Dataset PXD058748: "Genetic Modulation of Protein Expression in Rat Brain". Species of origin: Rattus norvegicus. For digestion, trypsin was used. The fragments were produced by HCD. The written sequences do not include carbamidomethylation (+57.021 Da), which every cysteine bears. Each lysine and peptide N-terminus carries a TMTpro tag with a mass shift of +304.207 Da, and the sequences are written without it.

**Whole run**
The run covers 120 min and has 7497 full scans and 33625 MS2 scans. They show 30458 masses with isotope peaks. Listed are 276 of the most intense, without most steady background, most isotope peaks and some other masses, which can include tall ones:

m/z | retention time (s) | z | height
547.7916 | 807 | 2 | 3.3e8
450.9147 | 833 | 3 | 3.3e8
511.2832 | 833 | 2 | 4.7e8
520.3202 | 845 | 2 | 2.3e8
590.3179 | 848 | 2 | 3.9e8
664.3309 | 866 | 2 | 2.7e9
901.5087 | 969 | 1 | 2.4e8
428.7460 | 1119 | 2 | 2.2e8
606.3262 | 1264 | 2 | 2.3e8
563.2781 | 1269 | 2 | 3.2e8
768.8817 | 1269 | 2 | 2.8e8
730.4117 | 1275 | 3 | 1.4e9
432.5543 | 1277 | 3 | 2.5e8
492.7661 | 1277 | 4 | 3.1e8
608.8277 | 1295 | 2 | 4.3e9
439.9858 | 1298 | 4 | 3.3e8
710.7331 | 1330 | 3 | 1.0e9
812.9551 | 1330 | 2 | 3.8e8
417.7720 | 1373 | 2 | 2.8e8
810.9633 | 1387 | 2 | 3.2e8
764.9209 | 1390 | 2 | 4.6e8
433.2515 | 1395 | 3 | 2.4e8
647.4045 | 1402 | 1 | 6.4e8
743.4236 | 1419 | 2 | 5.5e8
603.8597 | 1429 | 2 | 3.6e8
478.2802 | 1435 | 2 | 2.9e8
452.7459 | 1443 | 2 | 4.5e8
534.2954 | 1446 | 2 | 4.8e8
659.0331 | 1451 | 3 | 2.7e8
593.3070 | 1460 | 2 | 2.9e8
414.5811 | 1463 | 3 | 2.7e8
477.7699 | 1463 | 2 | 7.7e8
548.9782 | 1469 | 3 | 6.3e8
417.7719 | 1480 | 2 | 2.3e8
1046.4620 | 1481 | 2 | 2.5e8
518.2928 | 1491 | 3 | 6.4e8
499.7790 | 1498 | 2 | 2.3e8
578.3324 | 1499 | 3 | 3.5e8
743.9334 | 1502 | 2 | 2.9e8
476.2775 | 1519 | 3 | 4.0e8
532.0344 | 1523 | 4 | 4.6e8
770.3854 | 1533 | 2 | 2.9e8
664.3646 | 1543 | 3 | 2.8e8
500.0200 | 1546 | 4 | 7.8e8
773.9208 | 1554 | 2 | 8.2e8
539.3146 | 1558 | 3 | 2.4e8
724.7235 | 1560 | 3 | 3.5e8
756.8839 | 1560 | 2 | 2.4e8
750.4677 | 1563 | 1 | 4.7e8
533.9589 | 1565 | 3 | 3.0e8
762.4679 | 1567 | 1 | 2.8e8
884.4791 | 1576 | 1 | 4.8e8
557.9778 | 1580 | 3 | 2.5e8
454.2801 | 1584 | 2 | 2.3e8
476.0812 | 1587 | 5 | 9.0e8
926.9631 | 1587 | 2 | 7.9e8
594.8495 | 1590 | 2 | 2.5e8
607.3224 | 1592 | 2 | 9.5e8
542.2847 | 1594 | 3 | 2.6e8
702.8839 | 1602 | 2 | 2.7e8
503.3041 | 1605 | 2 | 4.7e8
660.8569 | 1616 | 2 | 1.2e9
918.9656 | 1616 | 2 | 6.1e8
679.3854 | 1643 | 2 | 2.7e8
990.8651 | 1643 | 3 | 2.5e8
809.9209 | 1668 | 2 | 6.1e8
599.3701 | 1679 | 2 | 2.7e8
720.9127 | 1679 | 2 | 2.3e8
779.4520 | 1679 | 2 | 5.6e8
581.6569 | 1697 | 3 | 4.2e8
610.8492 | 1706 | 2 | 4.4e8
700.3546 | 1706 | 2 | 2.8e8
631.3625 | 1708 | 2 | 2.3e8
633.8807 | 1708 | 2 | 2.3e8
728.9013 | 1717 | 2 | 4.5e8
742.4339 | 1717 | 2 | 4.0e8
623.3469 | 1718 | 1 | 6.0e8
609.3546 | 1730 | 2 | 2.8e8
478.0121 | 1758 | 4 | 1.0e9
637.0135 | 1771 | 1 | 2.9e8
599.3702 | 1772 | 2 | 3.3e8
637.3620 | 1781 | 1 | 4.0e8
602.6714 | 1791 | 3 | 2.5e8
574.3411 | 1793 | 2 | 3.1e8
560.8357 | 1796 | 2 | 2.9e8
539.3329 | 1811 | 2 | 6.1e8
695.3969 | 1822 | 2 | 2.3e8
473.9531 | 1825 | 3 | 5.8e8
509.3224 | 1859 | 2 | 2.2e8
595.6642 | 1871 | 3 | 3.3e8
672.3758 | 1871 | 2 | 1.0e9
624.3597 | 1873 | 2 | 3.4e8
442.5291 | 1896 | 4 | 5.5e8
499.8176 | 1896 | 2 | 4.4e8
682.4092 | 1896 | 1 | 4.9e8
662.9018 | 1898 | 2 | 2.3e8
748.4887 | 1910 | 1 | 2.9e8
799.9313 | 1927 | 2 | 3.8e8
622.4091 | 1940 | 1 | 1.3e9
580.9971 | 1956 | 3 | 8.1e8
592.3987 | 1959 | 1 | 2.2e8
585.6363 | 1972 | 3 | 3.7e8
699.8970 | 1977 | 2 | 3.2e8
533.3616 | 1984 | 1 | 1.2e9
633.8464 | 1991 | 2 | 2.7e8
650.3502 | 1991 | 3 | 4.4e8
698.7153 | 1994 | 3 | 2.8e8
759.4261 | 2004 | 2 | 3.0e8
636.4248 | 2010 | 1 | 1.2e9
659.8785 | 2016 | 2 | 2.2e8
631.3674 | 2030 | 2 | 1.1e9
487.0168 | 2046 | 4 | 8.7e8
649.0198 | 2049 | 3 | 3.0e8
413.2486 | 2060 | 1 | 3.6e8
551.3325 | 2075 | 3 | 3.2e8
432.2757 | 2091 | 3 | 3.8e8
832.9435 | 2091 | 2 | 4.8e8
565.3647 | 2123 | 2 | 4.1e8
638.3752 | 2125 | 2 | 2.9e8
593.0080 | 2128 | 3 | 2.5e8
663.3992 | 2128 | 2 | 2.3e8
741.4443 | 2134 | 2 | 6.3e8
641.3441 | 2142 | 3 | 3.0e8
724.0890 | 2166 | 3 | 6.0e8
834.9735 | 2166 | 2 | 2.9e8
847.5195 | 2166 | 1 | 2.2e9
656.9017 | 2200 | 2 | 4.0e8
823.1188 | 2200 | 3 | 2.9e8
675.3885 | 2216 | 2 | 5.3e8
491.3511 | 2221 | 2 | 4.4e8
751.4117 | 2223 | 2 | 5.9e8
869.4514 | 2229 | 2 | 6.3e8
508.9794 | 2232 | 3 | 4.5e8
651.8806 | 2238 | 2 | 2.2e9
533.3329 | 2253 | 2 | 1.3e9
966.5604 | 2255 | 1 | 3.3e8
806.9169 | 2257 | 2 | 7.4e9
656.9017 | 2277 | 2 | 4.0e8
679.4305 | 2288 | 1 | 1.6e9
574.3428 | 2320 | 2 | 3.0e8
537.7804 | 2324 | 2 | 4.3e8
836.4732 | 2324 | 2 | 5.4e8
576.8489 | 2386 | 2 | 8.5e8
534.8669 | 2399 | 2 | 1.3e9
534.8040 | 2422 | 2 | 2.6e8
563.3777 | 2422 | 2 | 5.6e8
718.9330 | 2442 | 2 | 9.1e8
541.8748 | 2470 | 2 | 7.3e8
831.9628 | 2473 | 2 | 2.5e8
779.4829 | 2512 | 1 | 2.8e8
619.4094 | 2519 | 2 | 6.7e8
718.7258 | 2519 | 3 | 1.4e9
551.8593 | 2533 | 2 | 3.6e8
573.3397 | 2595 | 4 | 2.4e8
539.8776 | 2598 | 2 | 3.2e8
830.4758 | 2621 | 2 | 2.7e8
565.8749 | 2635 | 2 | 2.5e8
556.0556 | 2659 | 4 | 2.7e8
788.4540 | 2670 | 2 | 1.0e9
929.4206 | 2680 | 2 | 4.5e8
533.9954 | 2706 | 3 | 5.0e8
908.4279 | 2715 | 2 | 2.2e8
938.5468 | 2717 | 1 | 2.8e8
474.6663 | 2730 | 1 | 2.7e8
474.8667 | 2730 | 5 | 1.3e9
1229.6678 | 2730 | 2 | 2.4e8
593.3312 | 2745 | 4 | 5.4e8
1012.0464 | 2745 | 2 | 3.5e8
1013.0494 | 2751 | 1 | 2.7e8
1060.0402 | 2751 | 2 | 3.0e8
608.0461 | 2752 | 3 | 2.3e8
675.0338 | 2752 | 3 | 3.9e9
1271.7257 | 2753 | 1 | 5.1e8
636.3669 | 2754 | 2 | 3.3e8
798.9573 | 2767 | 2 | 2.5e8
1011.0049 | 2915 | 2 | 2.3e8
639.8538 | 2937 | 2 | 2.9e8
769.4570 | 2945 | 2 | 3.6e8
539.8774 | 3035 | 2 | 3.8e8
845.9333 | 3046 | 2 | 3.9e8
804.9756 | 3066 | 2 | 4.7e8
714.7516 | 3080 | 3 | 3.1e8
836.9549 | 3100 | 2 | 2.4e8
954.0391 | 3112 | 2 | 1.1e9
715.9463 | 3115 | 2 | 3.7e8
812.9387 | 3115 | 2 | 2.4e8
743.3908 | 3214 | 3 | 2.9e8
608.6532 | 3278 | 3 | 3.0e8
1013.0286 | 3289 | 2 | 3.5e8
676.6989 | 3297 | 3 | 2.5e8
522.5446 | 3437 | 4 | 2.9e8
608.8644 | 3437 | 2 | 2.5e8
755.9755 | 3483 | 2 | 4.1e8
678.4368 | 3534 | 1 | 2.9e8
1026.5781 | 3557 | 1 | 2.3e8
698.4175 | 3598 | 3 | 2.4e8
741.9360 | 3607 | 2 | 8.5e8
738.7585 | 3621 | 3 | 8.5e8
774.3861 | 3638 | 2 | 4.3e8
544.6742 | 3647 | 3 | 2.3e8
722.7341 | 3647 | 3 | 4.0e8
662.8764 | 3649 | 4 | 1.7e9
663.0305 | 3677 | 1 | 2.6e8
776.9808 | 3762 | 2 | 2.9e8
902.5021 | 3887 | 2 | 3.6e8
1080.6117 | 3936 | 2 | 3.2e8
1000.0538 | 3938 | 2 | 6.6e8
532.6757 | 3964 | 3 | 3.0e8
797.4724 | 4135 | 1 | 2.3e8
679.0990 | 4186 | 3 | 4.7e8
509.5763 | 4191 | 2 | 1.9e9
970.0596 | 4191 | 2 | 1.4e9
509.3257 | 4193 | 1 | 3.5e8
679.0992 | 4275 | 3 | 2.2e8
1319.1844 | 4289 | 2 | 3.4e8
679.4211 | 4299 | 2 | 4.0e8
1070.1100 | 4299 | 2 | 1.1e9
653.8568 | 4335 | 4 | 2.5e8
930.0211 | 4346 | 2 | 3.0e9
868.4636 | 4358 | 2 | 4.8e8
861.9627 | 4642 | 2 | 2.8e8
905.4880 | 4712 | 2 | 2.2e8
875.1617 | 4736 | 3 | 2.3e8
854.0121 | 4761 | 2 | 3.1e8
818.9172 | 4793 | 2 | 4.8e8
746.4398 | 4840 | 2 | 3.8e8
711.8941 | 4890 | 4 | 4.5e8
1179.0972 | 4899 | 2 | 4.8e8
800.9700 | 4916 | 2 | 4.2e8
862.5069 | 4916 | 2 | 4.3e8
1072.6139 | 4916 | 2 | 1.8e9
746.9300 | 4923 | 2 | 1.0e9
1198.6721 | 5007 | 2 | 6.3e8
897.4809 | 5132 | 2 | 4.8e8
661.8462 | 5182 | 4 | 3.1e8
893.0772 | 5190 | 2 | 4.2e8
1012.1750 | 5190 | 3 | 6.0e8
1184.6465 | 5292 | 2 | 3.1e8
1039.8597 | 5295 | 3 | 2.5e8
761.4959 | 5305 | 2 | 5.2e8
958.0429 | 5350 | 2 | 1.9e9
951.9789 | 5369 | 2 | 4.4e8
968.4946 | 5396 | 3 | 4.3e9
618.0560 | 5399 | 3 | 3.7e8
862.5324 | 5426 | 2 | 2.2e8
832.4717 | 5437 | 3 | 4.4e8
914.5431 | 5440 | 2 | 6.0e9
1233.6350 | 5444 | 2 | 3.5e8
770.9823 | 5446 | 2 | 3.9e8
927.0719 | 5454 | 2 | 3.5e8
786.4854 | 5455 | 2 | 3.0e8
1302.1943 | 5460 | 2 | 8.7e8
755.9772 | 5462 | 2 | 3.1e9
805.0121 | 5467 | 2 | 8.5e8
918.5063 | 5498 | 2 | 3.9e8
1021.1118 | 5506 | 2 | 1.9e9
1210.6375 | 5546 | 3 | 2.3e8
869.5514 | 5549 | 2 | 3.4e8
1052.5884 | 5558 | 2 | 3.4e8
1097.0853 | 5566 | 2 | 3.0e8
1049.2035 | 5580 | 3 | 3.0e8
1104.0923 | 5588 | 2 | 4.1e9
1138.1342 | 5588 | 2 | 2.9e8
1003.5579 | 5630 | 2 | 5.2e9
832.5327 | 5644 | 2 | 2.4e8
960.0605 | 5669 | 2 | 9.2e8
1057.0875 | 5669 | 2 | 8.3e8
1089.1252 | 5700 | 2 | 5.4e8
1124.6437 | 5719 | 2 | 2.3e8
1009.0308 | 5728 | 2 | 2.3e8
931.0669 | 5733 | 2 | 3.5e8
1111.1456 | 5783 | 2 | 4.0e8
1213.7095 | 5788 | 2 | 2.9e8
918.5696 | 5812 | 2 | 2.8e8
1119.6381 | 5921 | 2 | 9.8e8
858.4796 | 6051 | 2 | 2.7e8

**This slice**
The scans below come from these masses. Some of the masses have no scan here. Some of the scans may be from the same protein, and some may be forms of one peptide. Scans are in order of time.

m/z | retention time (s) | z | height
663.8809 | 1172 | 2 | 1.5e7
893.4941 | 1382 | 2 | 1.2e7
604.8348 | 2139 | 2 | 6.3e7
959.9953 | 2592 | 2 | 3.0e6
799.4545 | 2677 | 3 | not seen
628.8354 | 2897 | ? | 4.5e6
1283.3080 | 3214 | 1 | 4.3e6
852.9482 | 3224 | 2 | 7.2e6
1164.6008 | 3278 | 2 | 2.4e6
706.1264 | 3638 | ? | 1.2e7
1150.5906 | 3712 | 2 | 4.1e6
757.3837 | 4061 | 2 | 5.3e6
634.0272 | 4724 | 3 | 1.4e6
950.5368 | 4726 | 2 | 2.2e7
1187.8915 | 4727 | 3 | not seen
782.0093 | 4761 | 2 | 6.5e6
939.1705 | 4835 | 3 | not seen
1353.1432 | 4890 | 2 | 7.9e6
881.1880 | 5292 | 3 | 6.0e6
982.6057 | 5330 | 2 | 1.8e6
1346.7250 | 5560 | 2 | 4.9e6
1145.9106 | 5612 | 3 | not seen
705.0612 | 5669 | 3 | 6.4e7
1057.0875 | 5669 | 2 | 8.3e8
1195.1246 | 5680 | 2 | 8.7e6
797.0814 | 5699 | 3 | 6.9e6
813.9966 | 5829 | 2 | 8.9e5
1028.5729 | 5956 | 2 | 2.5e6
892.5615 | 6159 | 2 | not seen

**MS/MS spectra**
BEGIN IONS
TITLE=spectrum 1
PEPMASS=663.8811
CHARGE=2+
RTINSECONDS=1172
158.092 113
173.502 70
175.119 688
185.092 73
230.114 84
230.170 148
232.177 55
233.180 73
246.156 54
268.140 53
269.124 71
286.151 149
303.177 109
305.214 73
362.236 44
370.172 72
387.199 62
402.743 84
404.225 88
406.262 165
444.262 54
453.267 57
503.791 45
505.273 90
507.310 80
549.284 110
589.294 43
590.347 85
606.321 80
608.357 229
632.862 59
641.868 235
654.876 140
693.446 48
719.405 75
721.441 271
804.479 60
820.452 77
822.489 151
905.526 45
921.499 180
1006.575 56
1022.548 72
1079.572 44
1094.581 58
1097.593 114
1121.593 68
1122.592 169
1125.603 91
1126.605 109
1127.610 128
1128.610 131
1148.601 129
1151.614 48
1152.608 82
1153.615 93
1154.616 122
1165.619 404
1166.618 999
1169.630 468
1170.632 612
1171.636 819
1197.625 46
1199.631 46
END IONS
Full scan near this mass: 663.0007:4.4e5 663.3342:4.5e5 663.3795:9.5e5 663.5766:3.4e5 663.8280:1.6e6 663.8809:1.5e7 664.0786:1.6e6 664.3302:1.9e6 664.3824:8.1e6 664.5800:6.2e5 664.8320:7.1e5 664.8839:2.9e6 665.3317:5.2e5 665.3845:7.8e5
Best hit: TTTLTTTQR (confidence 99%)
Labelled peaks:
y1-NH3	158.092
y1	175.119
y2-NH3	286.151
y2	303.177
whole tag	305.214
y3-NH3	387.199
y3	404.225
b1	406.262
y4	505.273
b2	507.310
y5-NH3	589.294
b3-H2O	590.347
y5	606.321
b3	608.357
prec-H2O^2	654.876
a4	693.446
y6	719.405
b4	721.441
b5-H2O	804.479
y7	820.452
b5	822.489
b6-H2O	905.526
y8	921.499
b7-H2O	1006.575

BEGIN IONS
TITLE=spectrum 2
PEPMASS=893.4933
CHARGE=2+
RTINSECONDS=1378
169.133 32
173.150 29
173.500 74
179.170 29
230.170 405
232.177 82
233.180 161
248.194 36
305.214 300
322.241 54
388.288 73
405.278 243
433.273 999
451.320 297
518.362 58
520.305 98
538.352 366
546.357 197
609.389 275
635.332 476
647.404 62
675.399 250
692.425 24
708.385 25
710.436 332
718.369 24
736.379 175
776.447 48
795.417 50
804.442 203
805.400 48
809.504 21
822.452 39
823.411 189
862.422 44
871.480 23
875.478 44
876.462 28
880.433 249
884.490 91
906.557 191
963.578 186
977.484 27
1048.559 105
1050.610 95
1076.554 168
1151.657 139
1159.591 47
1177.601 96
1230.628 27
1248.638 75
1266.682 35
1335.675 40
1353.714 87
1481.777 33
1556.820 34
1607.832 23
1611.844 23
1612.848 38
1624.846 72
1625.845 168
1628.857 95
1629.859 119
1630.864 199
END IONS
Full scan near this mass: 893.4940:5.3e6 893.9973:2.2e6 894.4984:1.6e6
Best hit: QSDTSGPVTASK (confidence 99%)
Labelled peaks:
whole tag	305.214
a1	405.278
b1	433.273
y1	451.320
b2	520.305
y2	538.352
y3	609.389
b3	635.332
y4-H2O	692.425
a4	708.385
y4	710.436
b4-H2O	718.369
b4	736.379
a5	795.417
b5-H2O	805.400
y5	809.504
b5	823.411
b6-H2O	862.422
b6	880.433
prec-H2O^2	884.490
y6	906.557
y7	963.578
b7	977.484
a8	1048.559
y8	1050.610
b8	1076.554
y9	1151.657
b9-H2O	1159.591
b9	1177.601
b10-H2O	1230.628
b10	1248.638
y10	1266.682
b11	1335.675
y11	1353.714

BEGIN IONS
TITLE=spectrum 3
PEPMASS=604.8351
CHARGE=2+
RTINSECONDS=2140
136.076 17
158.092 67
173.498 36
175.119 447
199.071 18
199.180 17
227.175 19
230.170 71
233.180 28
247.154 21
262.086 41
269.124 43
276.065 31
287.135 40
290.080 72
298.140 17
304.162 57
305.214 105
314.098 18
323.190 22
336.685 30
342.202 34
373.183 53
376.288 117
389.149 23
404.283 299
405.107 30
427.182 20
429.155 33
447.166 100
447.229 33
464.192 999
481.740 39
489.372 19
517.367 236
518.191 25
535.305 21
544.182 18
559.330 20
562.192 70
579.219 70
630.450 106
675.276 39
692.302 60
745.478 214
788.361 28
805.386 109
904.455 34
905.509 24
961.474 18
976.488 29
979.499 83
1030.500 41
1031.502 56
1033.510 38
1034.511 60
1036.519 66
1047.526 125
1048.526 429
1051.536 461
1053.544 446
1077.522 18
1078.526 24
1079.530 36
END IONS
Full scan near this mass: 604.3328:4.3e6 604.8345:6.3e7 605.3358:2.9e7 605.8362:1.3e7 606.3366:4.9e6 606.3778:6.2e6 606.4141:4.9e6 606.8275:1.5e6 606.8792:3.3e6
Best hit: VILDCER (confidence 99%)
Labelled peaks:
y1-NH3	158.092
y1	175.119
internal IL-CO	199.180
internal IL	227.175
internal CE-CO	262.086
internal DC	276.065
y2-NH3	287.135
internal CE	290.080
y2	304.162
whole tag	305.214
internal ILD	342.202
a1	376.288
internal LDC	389.149
b1	404.283
internal DCE	405.107
y3-NH3	447.166
y3	464.192
a2	489.372
b2	517.367
internal LDCE	518.191
y4-NH3	562.192
y4	579.219
b3	630.450
y5-NH3	675.276
y5	692.302
b4	745.478
y6-NH3	788.361
y6	805.386
b5	905.509

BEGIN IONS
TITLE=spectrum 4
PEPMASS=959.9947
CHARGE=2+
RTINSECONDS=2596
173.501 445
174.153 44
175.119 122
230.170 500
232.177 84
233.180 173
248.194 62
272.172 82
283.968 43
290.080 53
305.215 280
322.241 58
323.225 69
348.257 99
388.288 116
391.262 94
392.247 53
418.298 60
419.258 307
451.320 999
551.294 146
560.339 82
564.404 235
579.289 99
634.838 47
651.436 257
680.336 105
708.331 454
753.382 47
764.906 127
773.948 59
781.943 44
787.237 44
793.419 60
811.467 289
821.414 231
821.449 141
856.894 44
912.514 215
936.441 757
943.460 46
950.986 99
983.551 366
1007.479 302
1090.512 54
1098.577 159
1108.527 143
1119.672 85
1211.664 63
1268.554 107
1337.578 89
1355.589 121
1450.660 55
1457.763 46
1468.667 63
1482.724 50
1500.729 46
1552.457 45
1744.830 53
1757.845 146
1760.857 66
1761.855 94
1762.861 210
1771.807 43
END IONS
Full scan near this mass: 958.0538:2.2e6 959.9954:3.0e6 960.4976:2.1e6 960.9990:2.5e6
Best hit: NCELDATCSIK (confidence 99%)
Labelled peaks:
internal CE	290.080
whole tag	305.215
a1	391.262
b1	419.258
y1	451.320
a2	551.294
y2	564.404
b2	579.289
y3	651.436
a3	680.336
b3	708.331
a4	793.419
y4	811.467
b4	821.414
y5	912.514
b5	936.441
prec-H2O^2	950.986
y6	983.551
b6	1007.479
b7-H2O	1090.512
y7	1098.577
b7	1108.527
y8	1211.664
b8	1268.554
b9-H2O	1337.578
b9	1355.589
b10-H2O	1450.660
b10	1468.667
y10-H2O	1482.724
y10	1500.729

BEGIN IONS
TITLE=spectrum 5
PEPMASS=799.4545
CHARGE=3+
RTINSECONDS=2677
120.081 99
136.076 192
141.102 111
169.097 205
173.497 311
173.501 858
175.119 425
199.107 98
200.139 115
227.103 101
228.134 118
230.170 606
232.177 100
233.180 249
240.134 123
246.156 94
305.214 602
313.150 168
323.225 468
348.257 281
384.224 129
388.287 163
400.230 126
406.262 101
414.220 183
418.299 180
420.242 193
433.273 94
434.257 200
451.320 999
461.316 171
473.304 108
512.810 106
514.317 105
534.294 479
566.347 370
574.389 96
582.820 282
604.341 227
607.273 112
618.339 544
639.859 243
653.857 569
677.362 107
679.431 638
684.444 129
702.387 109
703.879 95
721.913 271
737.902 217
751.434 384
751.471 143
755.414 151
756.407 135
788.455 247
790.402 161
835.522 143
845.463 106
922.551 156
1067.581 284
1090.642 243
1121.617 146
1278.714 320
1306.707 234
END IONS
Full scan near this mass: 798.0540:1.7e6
Best hit: RPPPEGEPAAPASGVLDK (confidence 99%)
Labelled peaks:
internal PAA	240.134
whole tag	305.214
internal PASG	313.150
y1	451.320
b1	461.316
b7^2	534.294
y2	566.347
b8^2	582.820
internal PPPEGE	607.273
b9^2	618.339
b10^2	653.857
y3	679.431
b11^2	702.387
b12^2	737.902
y5	835.522
y6	922.551
b7	1067.581
y8	1090.642
a10	1278.714
b10	1306.707

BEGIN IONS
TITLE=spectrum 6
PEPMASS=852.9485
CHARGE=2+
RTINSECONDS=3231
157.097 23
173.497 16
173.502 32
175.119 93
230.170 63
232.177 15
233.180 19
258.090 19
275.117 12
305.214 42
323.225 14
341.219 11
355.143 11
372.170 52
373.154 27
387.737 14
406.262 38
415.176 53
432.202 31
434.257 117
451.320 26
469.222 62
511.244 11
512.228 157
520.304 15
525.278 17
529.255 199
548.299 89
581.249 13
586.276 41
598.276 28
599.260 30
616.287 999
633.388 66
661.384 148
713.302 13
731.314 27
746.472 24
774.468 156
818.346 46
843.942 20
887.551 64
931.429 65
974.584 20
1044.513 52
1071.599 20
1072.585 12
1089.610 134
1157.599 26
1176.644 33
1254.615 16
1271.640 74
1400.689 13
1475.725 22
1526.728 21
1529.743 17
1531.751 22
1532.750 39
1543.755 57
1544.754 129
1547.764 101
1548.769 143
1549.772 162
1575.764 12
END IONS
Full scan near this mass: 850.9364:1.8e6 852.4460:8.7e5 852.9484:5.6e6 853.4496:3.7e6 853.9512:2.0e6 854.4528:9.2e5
Best hit: ENLLLSDSPPCR (confidence 99%)
Labelled peaks:
y1	175.119
internal PC	258.090
whole tag	305.214
internal NLL	341.219
internal PPC	355.143
a1	406.262
y3-NH3	415.176
y3	432.202
b1	434.257
y4-H2O	511.244
y4-NH3	512.228
a2	520.304
y4	529.255
b2	548.299
y5-H2O	598.276
y5-NH3	599.260
y5	616.287
a3	633.388
b3	661.384
y6-H2O	713.302
y6	731.314
a4	746.472
b4	774.468
y7	818.346
prec-H2O^2	843.942
b5	887.551
y8	931.429
b6	974.584
y9	1044.513
b7-H2O	1071.599
b7-NH3	1072.585
b7	1089.610
y10	1157.599
b8	1176.644
y11-NH3	1254.615
y11	1271.640

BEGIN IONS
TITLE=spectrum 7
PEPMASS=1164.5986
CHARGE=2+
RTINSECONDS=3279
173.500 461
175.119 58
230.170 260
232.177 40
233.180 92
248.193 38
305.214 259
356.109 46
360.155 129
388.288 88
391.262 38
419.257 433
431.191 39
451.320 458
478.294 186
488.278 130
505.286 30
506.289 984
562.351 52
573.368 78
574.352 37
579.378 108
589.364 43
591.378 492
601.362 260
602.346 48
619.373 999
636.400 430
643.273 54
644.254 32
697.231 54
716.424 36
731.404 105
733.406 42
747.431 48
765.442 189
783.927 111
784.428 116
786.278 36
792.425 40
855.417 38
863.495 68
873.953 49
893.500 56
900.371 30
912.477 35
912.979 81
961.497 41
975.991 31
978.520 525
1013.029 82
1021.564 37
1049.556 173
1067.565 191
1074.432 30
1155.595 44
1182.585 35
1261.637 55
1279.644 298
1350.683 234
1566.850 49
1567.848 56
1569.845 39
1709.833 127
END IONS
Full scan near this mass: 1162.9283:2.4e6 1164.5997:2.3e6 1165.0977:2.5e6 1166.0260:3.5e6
Best hit: NSLPFDAPDSSQEGQK (confidence 99%)
Labelled peaks:
whole tag	305.214
internal PFD	360.155
a1	391.262
b1	419.257
internal PFDA	431.191
y1	451.320
a2	478.294
b2-H2O	488.278
b2	506.289
y2-NH3	562.351
y2	579.378
a3	591.378
b3-H2O	601.362
b3-NH3	602.346
b3	619.373
y3	636.400
internal PFDAPD	643.273
internal PDSSQE	644.254
b4	716.424
y4-H2O	747.431
y4	765.442
y13^2	855.417
b5	863.495
y5	893.500
b6-NH3	961.497
b6	978.520
a7	1021.564
b7	1049.556
y7	1067.565
prec-H2O^2	1155.595
y8	1182.585
b9	1261.637
y9	1279.644
y10	1350.683
y13	1709.833

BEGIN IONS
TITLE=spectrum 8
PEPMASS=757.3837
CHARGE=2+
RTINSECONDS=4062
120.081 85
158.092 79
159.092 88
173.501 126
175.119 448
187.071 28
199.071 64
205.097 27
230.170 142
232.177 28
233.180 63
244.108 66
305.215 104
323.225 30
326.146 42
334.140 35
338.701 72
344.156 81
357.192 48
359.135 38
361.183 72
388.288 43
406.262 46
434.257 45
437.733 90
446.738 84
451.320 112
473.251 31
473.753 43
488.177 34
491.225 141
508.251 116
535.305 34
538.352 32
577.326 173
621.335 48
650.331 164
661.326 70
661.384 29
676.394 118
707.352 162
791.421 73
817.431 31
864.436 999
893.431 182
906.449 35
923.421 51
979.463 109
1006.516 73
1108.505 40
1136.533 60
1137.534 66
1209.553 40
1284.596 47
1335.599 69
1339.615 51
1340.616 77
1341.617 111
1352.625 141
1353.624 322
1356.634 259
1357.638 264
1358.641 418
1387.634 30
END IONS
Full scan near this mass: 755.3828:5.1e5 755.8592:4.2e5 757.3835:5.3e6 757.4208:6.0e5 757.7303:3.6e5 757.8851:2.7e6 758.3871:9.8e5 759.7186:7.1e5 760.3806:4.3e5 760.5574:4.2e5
Best hit: TEDGWIFGER (confidence 99%)
Labelled peaks:
immonium F	120.081
y1-NH3	158.092
immonium W	159.092
y1	175.119
internal GE	187.071
internal FG	205.097
internal GW	244.108
whole tag	305.215
internal FGE	334.140
y3-NH3	344.156
internal GWI	357.192
internal DGW	359.135
y3	361.183
b1	406.262
internal EDGW	488.177
y4-NH3	491.225
y4	508.251
b2	535.305
y5	621.335
b3	650.331
b4	707.352
y7	864.436
b5	893.431
y8	979.463
b6	1006.516
y9	1108.505

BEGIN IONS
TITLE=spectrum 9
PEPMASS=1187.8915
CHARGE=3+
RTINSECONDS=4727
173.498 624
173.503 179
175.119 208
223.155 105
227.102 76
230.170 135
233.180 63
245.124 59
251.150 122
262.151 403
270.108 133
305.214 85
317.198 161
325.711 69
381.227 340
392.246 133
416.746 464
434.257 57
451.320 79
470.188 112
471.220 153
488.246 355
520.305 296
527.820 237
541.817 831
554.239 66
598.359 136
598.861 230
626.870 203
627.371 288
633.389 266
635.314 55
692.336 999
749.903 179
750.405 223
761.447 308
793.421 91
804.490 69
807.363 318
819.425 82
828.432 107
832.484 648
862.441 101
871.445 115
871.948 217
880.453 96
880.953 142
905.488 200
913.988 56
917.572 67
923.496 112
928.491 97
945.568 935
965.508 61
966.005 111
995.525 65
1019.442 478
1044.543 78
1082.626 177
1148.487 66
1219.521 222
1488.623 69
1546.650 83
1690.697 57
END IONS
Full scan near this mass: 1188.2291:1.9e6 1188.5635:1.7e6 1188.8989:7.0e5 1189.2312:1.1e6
Best hit: SQLQALHIGMDSSSIGSGPGDAEPDDGFPESR (confidence 99%)
Labelled peaks:
y1	175.119
internal LH-CO	223.155
internal EP	227.102
y2-NH3	245.124
internal LH	251.150
y2	262.151
internal PGD	270.108
whole tag	305.214
b1	392.246
internal PGDAE	470.188
y4-NH3	471.220
y4	488.246
b2	520.305
b7^2	541.817
b8^2	598.359
b9^2	626.870
b9^2 M+1	627.371
b3	633.389
y5	635.314
y6	692.336
b11^2	749.903
b11^2 M+1	750.405
b4	761.447
b12^2	793.421
a5	804.490
y7	807.363
b5	832.484
b14-H2O^2	871.445
b14-H2O^2 M+1	871.948
b14^2	880.453
b14^2 M+1	880.953
a6	917.572
b6	945.568
b16^2	965.508
b16^2 M+1	966.005
y9	1019.442
b7	1082.626
y10	1148.487
y11	1219.521
y14	1488.623

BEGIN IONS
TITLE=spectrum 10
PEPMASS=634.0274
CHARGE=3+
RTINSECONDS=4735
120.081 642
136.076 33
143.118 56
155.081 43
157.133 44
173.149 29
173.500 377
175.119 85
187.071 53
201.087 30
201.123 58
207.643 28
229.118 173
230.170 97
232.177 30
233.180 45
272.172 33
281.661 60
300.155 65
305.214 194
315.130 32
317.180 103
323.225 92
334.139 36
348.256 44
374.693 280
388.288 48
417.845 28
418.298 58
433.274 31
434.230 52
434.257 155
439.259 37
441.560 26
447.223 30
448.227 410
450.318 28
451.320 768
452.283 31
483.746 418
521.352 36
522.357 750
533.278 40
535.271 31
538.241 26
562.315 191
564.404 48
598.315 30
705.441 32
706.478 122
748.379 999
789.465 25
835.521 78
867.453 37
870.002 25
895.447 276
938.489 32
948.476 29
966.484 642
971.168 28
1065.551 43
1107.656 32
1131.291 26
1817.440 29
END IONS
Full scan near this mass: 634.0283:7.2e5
Best hit: EQADFAVEALAK (confidence 99%)
Labelled peaks:
immonium F	120.081
internal AD	187.071
internal EA	201.087
internal VE-CO	201.123
internal VE	229.118
internal AVE	300.155
whole tag	305.214
internal QAD	315.130
internal ADF	334.139
b1	434.257
internal FAVE	447.223
y1	451.320
y2	522.357
b2	562.315
y4	706.478
b4	748.379
y5	835.521
a5	867.453
b5	895.447
a6	938.489
b6-H2O	948.476
b6	966.484
b7	1065.551

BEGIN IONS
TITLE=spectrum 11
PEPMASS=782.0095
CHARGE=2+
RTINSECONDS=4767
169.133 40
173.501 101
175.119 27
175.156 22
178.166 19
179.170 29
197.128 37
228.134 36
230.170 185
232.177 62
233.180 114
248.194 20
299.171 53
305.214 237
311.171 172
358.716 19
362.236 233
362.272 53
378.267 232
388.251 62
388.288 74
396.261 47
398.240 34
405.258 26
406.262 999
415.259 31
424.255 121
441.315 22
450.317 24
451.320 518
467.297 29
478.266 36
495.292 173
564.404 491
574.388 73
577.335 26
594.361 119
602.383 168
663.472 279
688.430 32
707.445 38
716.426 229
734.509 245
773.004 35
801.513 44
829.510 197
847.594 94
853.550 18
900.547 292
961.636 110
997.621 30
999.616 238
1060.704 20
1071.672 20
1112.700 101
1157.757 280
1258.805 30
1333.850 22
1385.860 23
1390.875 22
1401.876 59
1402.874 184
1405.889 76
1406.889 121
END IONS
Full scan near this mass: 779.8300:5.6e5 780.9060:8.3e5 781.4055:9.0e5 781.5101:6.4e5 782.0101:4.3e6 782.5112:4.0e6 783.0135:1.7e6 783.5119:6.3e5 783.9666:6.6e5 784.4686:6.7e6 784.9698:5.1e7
Best hit: TPVNLAVLK (confidence 99%)
Labelled peaks:
internal PV-CO	169.133
internal PV	197.128
internal NL	228.134
internal NLA	299.171
whole tag	305.214
internal PVN	311.171
a1	378.267
internal VNLA	398.240
b1	406.262
internal PVNL	424.255
y1	451.320
internal PVNLA	495.292
y2	564.404
a3	574.388
internal PVNLAV	594.361
b3	602.383
y3	663.472
a4	688.430
b4	716.426
y4	734.509
prec-H2O^2	773.004
a5	801.513
b5	829.510
y5	847.594
b6	900.547
y6	961.636
b7	999.616
y7	1060.704
b8	1112.700
y8	1157.757

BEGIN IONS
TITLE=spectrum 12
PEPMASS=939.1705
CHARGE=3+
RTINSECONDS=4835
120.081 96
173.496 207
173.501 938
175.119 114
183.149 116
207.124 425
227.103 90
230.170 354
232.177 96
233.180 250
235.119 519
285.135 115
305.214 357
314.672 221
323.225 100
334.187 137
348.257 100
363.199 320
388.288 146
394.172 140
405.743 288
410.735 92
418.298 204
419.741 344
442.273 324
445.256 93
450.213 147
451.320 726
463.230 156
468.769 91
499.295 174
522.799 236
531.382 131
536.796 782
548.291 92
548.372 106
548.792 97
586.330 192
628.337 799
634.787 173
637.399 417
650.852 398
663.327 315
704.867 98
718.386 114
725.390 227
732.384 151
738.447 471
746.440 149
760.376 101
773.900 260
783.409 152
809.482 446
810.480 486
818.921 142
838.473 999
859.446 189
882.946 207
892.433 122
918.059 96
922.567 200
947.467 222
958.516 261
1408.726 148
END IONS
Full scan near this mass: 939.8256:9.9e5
Best hit: HGEPIPHVEYTAEEIATWK (confidence 99%)
Labelled peaks:
internal PH-CO	207.124
internal EP	227.103
internal PH	235.119
whole tag	305.214
b3^2	314.672
internal PHV	334.187
b4^2	363.199
b5-H2O^2	410.735
b5^2	419.741
b1	442.273
internal PIPH	445.256
y1	451.320
internal PHVE	463.230
b2	499.295
b7^2	536.796
b8^2	586.330
b3	628.337
y2	637.399
b9^2	650.852
b4	725.390
b10^2	732.384
y3	738.447
b11-H2O^2	773.900
y4	809.482
a5	810.480
b5	838.473
b13^2	882.946
y5	922.567
b14^2	947.467

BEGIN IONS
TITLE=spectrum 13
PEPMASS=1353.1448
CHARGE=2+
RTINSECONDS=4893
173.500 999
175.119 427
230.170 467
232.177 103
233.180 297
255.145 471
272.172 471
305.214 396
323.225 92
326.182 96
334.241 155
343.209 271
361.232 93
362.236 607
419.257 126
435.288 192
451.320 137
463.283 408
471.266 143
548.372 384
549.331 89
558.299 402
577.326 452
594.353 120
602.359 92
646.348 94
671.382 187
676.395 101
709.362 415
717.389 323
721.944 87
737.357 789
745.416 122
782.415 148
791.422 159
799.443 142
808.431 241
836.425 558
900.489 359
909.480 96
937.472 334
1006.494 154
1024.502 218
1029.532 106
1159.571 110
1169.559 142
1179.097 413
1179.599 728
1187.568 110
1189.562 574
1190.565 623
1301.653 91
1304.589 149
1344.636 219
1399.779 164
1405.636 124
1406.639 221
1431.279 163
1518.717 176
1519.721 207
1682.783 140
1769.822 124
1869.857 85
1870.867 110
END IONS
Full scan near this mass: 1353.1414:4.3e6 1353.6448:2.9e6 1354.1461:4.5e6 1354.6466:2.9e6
Best hit: GTNCVTSYLTDCETQLSQAPR (confidence 99%)
Labelled peaks:
y1	175.119
y2-NH3	255.145
y2	272.172
whole tag	305.214
y3-NH3	326.182
a1	334.241
y3	343.209
b1	362.236
a2	435.288
b2	463.283
y4	471.266
a3	549.331
y5	558.299
b3	577.326
y6	671.382
a4	709.362
b4	737.357
y7-NH3	782.415
y7	799.443
a5	808.431
b5	836.425
y8	900.489
a6	909.480
b6	937.472
b7-H2O	1006.494
b7	1024.502
y9	1029.532
a8	1159.571
b8-H2O	1169.559
b8	1187.568
y10	1189.562
y10 M+1	1190.565
y11	1304.589
prec-NH3^2	1344.636
y12	1405.636
y13	1518.717
y13 M+1	1519.721
y16	1869.857
y16 M+1	1870.867

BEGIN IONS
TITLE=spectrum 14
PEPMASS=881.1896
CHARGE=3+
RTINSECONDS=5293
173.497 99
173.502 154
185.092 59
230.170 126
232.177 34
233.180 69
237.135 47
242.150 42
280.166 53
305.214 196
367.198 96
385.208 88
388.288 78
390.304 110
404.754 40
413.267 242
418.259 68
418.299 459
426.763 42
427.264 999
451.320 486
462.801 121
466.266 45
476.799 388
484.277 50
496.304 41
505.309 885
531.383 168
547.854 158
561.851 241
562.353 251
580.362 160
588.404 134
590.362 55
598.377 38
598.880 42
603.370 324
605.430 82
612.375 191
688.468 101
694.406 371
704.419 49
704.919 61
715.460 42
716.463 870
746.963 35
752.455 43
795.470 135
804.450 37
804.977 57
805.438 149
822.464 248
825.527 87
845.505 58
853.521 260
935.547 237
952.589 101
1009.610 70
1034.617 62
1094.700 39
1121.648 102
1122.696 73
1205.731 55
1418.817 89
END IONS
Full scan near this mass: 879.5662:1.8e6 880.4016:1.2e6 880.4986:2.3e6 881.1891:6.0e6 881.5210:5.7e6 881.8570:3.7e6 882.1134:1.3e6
Best hit: LIGQHVGLTPSISVLQNEK (confidence 99%)
Labelled peaks:
internal PS	185.092
internal HV	237.135
internal LQ	242.150
whole tag	305.214
internal PSIS	385.208
a1	390.304
b5-H2O^2	418.259
b1	418.299
b5^2	427.264
y1	451.320
b6^2	476.799
internal PSISV	484.277
b7-H2O^2	496.304
b7^2	505.309
b2	531.383
b8^2	561.851
y2-H2O	562.353
y2	580.362
b3	588.404
b9-H2O^2	603.370
b9^2	612.375
a4	688.468
y3	694.406
b11^2	704.419
b11^2 M+1	704.919
b4	716.463
b13-H2O^2	795.470
y4-H2O	804.450
y4-NH3	805.438
y4	822.464
a5	825.527
b5	853.521
y5	935.547
b6	952.589
b7	1009.610
y6	1034.617
a8	1094.700
y7	1121.648
b8	1122.696
b9-H2O	1205.731
y10	1418.817

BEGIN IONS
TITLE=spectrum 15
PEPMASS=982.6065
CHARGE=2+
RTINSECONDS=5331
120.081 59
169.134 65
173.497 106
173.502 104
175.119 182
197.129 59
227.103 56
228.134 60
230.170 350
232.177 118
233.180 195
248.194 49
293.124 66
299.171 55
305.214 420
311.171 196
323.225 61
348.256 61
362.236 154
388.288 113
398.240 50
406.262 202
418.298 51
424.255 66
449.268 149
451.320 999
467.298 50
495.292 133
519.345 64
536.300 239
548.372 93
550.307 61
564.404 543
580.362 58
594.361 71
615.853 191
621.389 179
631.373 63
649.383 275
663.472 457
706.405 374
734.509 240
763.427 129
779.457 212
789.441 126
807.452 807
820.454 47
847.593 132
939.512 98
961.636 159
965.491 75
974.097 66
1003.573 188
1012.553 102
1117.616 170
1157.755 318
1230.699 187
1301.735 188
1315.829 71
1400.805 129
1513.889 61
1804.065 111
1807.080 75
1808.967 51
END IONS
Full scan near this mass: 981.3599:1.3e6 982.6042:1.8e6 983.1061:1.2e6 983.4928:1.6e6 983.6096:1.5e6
Against scan 11, the neutral mass is about 401.19 Da heavier. Shared peaks include scan 11's y1, y2, y3, y4, y5, y6 and y8. Shifted by that mass: scan 11's b1 to 807.452 (b6 here), b3 to 1003.573 (b8 here), b4 to 1117.616 (b9 here), b5 to 1230.699 (b10 here), b6 to 1301.735 (b11 here).
Best hit: GSSLGTPVNLAVLK (confidence 99%)
Labelled peaks:
internal PV-CO	169.134
internal PV	197.129
internal NL	228.134
internal NLA	299.171
whole tag	305.214
internal PVN	311.171
b1	362.236
internal VNLA	398.240
internal PVNL	424.255
b2	449.268
y1	451.320
internal PVNLA	495.292
b3	536.300
y2	564.404
internal PVNLAV	594.361
y9-NH3^2	621.389
b4-H2O	631.373
b4	649.383
y3	663.472
b5	706.405
y4	734.509
a6	779.457
b6-H2O	789.441
b6	807.452
y5	847.593
y6	961.636
prec-NH3^2	974.097
b8	1003.573
b9	1117.616
y8	1157.755
b10	1230.699
b11	1301.735
y10	1315.829
b12	1400.805
b13	1513.889

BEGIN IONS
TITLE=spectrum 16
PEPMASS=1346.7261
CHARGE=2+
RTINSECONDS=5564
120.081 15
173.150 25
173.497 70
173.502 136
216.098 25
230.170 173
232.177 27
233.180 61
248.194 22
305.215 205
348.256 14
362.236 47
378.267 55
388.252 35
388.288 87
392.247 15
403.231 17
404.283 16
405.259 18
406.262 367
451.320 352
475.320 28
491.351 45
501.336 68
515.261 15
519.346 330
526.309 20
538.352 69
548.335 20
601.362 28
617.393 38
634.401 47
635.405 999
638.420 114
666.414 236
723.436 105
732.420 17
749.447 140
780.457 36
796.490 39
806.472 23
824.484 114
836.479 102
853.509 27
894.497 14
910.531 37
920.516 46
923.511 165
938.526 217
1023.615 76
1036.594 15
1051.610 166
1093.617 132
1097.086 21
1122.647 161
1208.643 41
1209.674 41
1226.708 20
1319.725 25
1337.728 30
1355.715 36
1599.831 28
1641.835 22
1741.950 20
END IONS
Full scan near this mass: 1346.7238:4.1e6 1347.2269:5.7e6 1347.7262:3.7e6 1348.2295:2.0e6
Best hit: TLFGTNLASQFDGLSSNPSK (confidence 99%)
Labelled peaks:
immonium F	120.081
internal TN	216.098
whole tag	305.215
a1	378.267
b1	406.262
y1	451.320
a2	491.351
b2-H2O	501.336
b2	519.346
y2	538.352
y3-H2O	617.393
y3	635.405
a3	638.420
b3	666.414
b4	723.436
y4-NH3	732.420
y4	749.447
a5	796.490
b5-H2O	806.472
b5	824.484
y5	836.479
a6	910.531
b6-H2O	920.516
y6	923.511
b6	938.526
a7	1023.615
y7	1036.594
b7	1051.610
y8	1093.617
b8	1122.647
y9	1208.643
b9	1209.674
b10-H2O	1319.725
b10	1337.728
y10	1355.715
b12	1599.831
y13	1641.835

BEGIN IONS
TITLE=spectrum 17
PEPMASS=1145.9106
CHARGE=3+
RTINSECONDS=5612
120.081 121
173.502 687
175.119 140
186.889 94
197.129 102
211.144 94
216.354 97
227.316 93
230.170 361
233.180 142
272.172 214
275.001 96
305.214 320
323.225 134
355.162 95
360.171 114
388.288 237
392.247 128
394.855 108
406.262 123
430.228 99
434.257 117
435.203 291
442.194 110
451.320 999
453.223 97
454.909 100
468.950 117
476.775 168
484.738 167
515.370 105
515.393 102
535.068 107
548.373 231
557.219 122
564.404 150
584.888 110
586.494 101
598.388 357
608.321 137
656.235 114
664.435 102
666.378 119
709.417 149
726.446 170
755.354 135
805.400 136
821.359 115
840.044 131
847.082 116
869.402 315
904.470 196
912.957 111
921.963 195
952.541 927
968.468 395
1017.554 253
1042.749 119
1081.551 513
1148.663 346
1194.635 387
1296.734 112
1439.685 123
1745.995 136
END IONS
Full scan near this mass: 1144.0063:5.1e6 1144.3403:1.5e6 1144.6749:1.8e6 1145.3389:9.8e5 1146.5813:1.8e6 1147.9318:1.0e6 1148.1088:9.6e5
Best hit: SSEM(ox)NVLIPTEGGDFNEFPVPEQFK (confidence 99%)
Labelled peaks:
immonium F	120.081
internal PV	197.129
internal IP	211.144
whole tag	305.214
internal PEQ	355.162
b1	392.247
internal PTEGG	442.194
y1	451.320
y5^2	476.775
internal PTEGGD	557.219
y2	598.388
b3	608.321
y3-NH3	709.417
y3	726.446
b4	755.354
b5-CH4SO	805.400
b5	869.402
b6-CH4SO	904.470
y5	952.541
b6	968.468
b7-CH4SO	1017.554
b7	1081.551
y7	1148.663
b8	1194.635

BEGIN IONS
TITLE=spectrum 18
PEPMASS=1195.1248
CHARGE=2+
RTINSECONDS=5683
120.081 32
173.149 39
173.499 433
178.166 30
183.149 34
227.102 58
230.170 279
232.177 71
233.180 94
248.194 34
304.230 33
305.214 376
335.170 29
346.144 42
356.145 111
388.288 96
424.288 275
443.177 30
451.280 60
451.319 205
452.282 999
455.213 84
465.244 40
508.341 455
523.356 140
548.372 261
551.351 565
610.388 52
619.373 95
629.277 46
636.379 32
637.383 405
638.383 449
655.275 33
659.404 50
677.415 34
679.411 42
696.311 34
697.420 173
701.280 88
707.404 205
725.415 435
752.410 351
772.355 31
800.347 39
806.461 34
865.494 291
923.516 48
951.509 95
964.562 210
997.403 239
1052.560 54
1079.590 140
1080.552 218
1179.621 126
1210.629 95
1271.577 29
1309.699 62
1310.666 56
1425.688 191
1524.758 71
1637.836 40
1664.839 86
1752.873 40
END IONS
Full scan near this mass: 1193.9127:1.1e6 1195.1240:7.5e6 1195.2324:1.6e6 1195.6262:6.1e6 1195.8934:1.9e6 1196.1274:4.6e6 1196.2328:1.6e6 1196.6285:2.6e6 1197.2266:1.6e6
Best hit: FVSSPEEVMDVIDEGK (confidence 99%)
Labelled peaks:
immonium F	120.081
internal PE	227.102
whole tag	305.214
internal VMD	346.144
internal PEE	356.145
a1	424.288
internal SPEE	443.177
y1	451.319
b1	452.282
internal PEEV	455.213
y2	508.341
a2	523.356
b2	551.351
a3	610.388
y3-H2O	619.373
y3	637.383
b3	638.383
a4	697.420
internal PEEVMD	701.280
b4-H2O	707.404
b4	725.415
y4	752.410
y5	865.494
a6	923.516
b6	951.509
y6	964.562
a7	1052.560
y7	1079.590
b7	1080.552
b8	1179.621
y8	1210.629
y9	1309.699
b9	1310.666
b10	1425.688
b11	1524.758
b12	1637.836
y12	1664.839
b13	1752.873

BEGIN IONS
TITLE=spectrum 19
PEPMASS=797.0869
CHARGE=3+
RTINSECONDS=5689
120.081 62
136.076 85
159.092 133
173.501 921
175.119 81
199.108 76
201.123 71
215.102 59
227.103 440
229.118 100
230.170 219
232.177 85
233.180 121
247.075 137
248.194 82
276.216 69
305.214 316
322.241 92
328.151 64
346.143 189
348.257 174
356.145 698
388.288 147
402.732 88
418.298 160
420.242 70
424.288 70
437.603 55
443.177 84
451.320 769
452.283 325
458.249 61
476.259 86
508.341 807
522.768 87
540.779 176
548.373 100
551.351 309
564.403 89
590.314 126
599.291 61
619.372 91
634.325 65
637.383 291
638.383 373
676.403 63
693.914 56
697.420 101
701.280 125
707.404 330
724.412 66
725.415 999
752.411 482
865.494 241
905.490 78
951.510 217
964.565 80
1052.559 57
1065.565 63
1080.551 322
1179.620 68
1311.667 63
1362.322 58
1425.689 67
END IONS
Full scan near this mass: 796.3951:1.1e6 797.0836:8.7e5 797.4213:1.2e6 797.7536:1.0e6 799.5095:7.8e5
The same neutral mass as scan 18, in a different charge state and at about the same time. The peaks in common include scan 18's b8, b10, y1, y2, y3, y4, y5 and y6.
Best hit: FVSSPEEVMDVIDEGK (confidence 99%)
Labelled peaks:
immonium F	120.081
internal PE-CO	199.108
internal EV-CO	201.123
internal DV	215.102
internal PE	227.103
internal EV	229.118
internal MD	247.075
whole tag	305.214
internal VMD	346.143
internal PEE	356.145
a1	424.288
internal SPEE	443.177
y1	451.320
b1	452.283
y2	508.341
b2	551.351
y3-H2O	619.372
y3	637.383
b3	638.383
a4	697.420
internal PEEVMD	701.280
b4-H2O	707.404
b4	725.415
y4	752.411
y5	865.494
b6	951.510
y6	964.565
a7	1052.559
b7	1080.551
b8	1179.620
b10	1425.689

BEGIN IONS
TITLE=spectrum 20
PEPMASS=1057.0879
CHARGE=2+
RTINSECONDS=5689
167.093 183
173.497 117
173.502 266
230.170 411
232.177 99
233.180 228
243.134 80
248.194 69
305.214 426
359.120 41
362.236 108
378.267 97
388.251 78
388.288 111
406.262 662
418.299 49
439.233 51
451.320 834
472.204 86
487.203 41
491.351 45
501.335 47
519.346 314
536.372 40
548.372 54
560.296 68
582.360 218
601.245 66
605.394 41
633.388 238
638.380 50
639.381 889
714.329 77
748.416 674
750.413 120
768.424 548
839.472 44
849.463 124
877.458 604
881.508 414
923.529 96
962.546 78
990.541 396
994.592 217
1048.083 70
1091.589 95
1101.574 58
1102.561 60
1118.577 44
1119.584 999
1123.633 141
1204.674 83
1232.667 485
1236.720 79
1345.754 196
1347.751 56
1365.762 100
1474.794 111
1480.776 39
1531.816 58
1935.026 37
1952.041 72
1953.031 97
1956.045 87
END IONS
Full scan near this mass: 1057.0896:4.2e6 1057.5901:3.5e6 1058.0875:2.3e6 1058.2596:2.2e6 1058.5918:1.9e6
Best hit: TLNDELEIIEGMK (confidence 99%)
Labelled peaks:
internal EL	243.134
whole tag	305.214
internal NDE	359.120
a1	378.267
b1	406.262
y1	451.320
internal LNDE	472.204
internal DELE	487.203
a2	491.351
b2-H2O	501.335
b2	519.346
y2	582.360
a3	605.394
b3	633.388
y3	639.381
b4	748.416
y4-H2O	750.413
y4	768.424
a5	849.463
b5	877.458
y5	881.508
a6	962.546
b6	990.541
y6	994.592
prec-H2O^2	1048.083
a7	1091.589
b7-H2O	1101.574
b7-NH3	1102.561
b7	1119.584
y7	1123.633
a8	1204.674
b8	1232.667
y8	1236.720
b9	1345.754
y9-H2O	1347.751
y9	1365.762
b10	1474.794
y10	1480.776
b11	1531.816

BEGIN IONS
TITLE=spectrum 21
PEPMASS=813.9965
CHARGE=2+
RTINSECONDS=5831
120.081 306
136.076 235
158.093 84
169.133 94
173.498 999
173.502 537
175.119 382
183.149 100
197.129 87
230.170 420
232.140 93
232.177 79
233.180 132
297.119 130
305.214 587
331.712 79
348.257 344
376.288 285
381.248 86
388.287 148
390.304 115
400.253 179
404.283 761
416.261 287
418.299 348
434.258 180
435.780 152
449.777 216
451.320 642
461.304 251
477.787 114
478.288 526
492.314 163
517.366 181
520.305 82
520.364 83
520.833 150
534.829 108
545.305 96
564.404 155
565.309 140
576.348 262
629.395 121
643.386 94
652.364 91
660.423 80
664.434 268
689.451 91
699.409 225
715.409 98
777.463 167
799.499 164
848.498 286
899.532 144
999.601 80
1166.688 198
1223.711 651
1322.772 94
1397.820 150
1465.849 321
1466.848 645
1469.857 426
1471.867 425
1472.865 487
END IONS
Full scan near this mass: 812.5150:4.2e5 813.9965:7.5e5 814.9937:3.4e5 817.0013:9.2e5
Best hit: VGPAVALAVEALGR (confidence 99%)
Labelled peaks:
y1-NH3	158.093
y1	175.119
y2	232.140
whole tag	305.214
a1	376.288
b1	404.283
y4	416.261
b2	461.304
y5	545.305
b4	629.395
y7	715.409
b6	799.499
y9	899.532
y12	1166.688
y13	1223.711

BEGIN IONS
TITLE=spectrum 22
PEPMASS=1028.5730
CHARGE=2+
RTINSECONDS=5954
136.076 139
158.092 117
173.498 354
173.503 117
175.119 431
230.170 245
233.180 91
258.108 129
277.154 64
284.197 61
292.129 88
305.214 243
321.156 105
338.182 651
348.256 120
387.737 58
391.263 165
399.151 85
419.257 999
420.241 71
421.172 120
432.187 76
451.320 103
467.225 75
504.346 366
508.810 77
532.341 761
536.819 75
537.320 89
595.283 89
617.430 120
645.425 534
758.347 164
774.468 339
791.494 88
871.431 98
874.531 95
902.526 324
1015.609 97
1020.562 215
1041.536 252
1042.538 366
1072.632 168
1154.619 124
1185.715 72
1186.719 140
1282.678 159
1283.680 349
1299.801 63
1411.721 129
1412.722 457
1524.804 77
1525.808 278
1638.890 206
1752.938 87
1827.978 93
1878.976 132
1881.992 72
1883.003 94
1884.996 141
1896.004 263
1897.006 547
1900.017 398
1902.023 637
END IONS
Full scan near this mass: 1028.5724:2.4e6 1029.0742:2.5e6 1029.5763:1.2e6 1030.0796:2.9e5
Best hit: NLIEQIGLLYQEYR (confidence 99%)
Labelled peaks:
immonium Y	136.076
y1-NH3	158.092
y1	175.119
internal EQ	258.108
internal LY	277.154
internal IGL	284.197
internal YQ	292.129
whole tag	305.214
y2-NH3	321.156
y2	338.182
a1	391.263
b1	419.257
internal YQE	421.172
y3	467.225
a2	504.346
b2	532.341
y4	595.283
a3	617.430
b3	645.425
y5	758.347
b4	774.468
y6	871.431
a5	874.531
b5	902.526
b6	1015.609
y8	1041.536
b7	1072.632
y9	1154.619
b8	1185.715
y10	1282.678
y11	1411.721
y12	1524.804

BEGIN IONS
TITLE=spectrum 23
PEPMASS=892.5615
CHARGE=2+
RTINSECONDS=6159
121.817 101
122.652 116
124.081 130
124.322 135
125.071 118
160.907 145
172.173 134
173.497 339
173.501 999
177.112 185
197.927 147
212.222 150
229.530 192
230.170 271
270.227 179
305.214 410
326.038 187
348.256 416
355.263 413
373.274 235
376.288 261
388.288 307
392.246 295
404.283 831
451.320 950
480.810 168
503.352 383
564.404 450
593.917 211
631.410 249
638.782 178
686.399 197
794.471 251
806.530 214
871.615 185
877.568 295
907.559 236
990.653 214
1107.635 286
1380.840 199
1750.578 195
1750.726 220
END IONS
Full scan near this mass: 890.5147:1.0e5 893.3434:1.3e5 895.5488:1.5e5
Best hit: VVQYLAELLK (confidence 99%)
Labelled peaks:
whole tag	305.214
a1	376.288
b1	404.283
y1	451.320
b2	503.352
y2	564.404
b3	631.410
b4	794.471
y4	806.530
y5	877.568
b5	907.559
y6	990.653
b7	1107.635
y9	1380.840

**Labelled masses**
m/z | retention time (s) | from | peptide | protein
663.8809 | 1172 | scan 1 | TTTLTTTQR | Kif5c
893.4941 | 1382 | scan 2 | QSDTSGPVTASK | Htt
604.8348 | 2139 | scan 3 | VILDCER | Gria2
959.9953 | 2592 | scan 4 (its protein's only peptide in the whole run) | NCELDATCSIK | F9 (rests on one peptide)
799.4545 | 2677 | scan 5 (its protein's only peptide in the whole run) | RPPPEGEPAAPASGVLDK | Ano8 (rests on one peptide)
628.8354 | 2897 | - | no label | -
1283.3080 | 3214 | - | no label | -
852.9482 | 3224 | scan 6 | ENLLLSDSPPCR | Rock2
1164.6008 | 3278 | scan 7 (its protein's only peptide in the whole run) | NSLPFDAPDSSQEGQK | Hycc2 (rests on one peptide)
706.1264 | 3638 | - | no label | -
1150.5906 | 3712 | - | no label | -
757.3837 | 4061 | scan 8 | TEDGWIFGER | Ngef
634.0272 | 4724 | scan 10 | EQADFAVEALAK | Myh10
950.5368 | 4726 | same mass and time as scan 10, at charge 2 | EQADFAVEALAK | Myh10
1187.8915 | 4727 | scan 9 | SQLQALHIGMDSSSIGSGPGDAEPDDGFPESR | Rock2
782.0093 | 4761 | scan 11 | TPVNLAVLK | a variant or close relative of Gria2
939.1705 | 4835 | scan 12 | HGEPIPHVEYTAEEIATWK | Th
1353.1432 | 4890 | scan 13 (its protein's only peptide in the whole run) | GTNCVTSYLTDCETQLSQAPR | Faah (rests on one peptide)
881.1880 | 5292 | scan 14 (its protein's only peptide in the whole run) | LIGQHVGLTPSISVLQNEK | Trpm3 (rests on one peptide)
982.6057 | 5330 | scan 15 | GSSLGTPVNLAVLK | a variant or close relative of Gria2
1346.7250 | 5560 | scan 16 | TLFGTNLASQFDGLSSNPSK | Htt
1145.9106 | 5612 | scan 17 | SSEM(ox)NVLIPTEGGDFNEFPVPEQFK | Cap1
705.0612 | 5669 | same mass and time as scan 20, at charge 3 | TLNDELEIIEGMK | Hspd1
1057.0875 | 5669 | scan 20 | TLNDELEIIEGMK | Hspd1
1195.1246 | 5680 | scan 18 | FVSSPEEVMDVIDEGK | Kif5c
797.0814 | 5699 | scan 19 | FVSSPEEVMDVIDEGK | Kif5c
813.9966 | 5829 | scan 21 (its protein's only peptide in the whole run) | VGPAVALAVEALGR | Npr2 (rests on one peptide)
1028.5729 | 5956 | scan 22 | NLIEQIGLLYQEYR | Ngef
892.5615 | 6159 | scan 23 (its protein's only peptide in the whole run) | VVQYLAELLK | Smcr8 (rests on one peptide)

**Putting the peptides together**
- Scans 1, 18 and 19: 2 peptides of Kinesin heavy chain isoform 5C (Kif5c, P56536). These scans cover residues 173-188 and 522-530 of its 955 residues.
- Scans 2 and 16: 2 peptides of Huntingtin (Htt, P51111). These scans cover residues 1183-1194 and 1289-1308 of its 3110 residues.
- Scans 3, 11 and 15: 3 peptides of Glutamate receptor 2 (Gria2, P19491) or of its close relatives.
- Scans 6 and 9: 2 peptides of Rho-associated protein kinase 2 (Rock2, Q62868). These scans cover residues 418-429 and 1121-1152 of its 1388 residues.
- Scans 8 and 22: 2 peptides of Ephexin-1 (Ngef, Q5BKC9). These scans cover residues 163-176 and 636-645 of its 701 residues.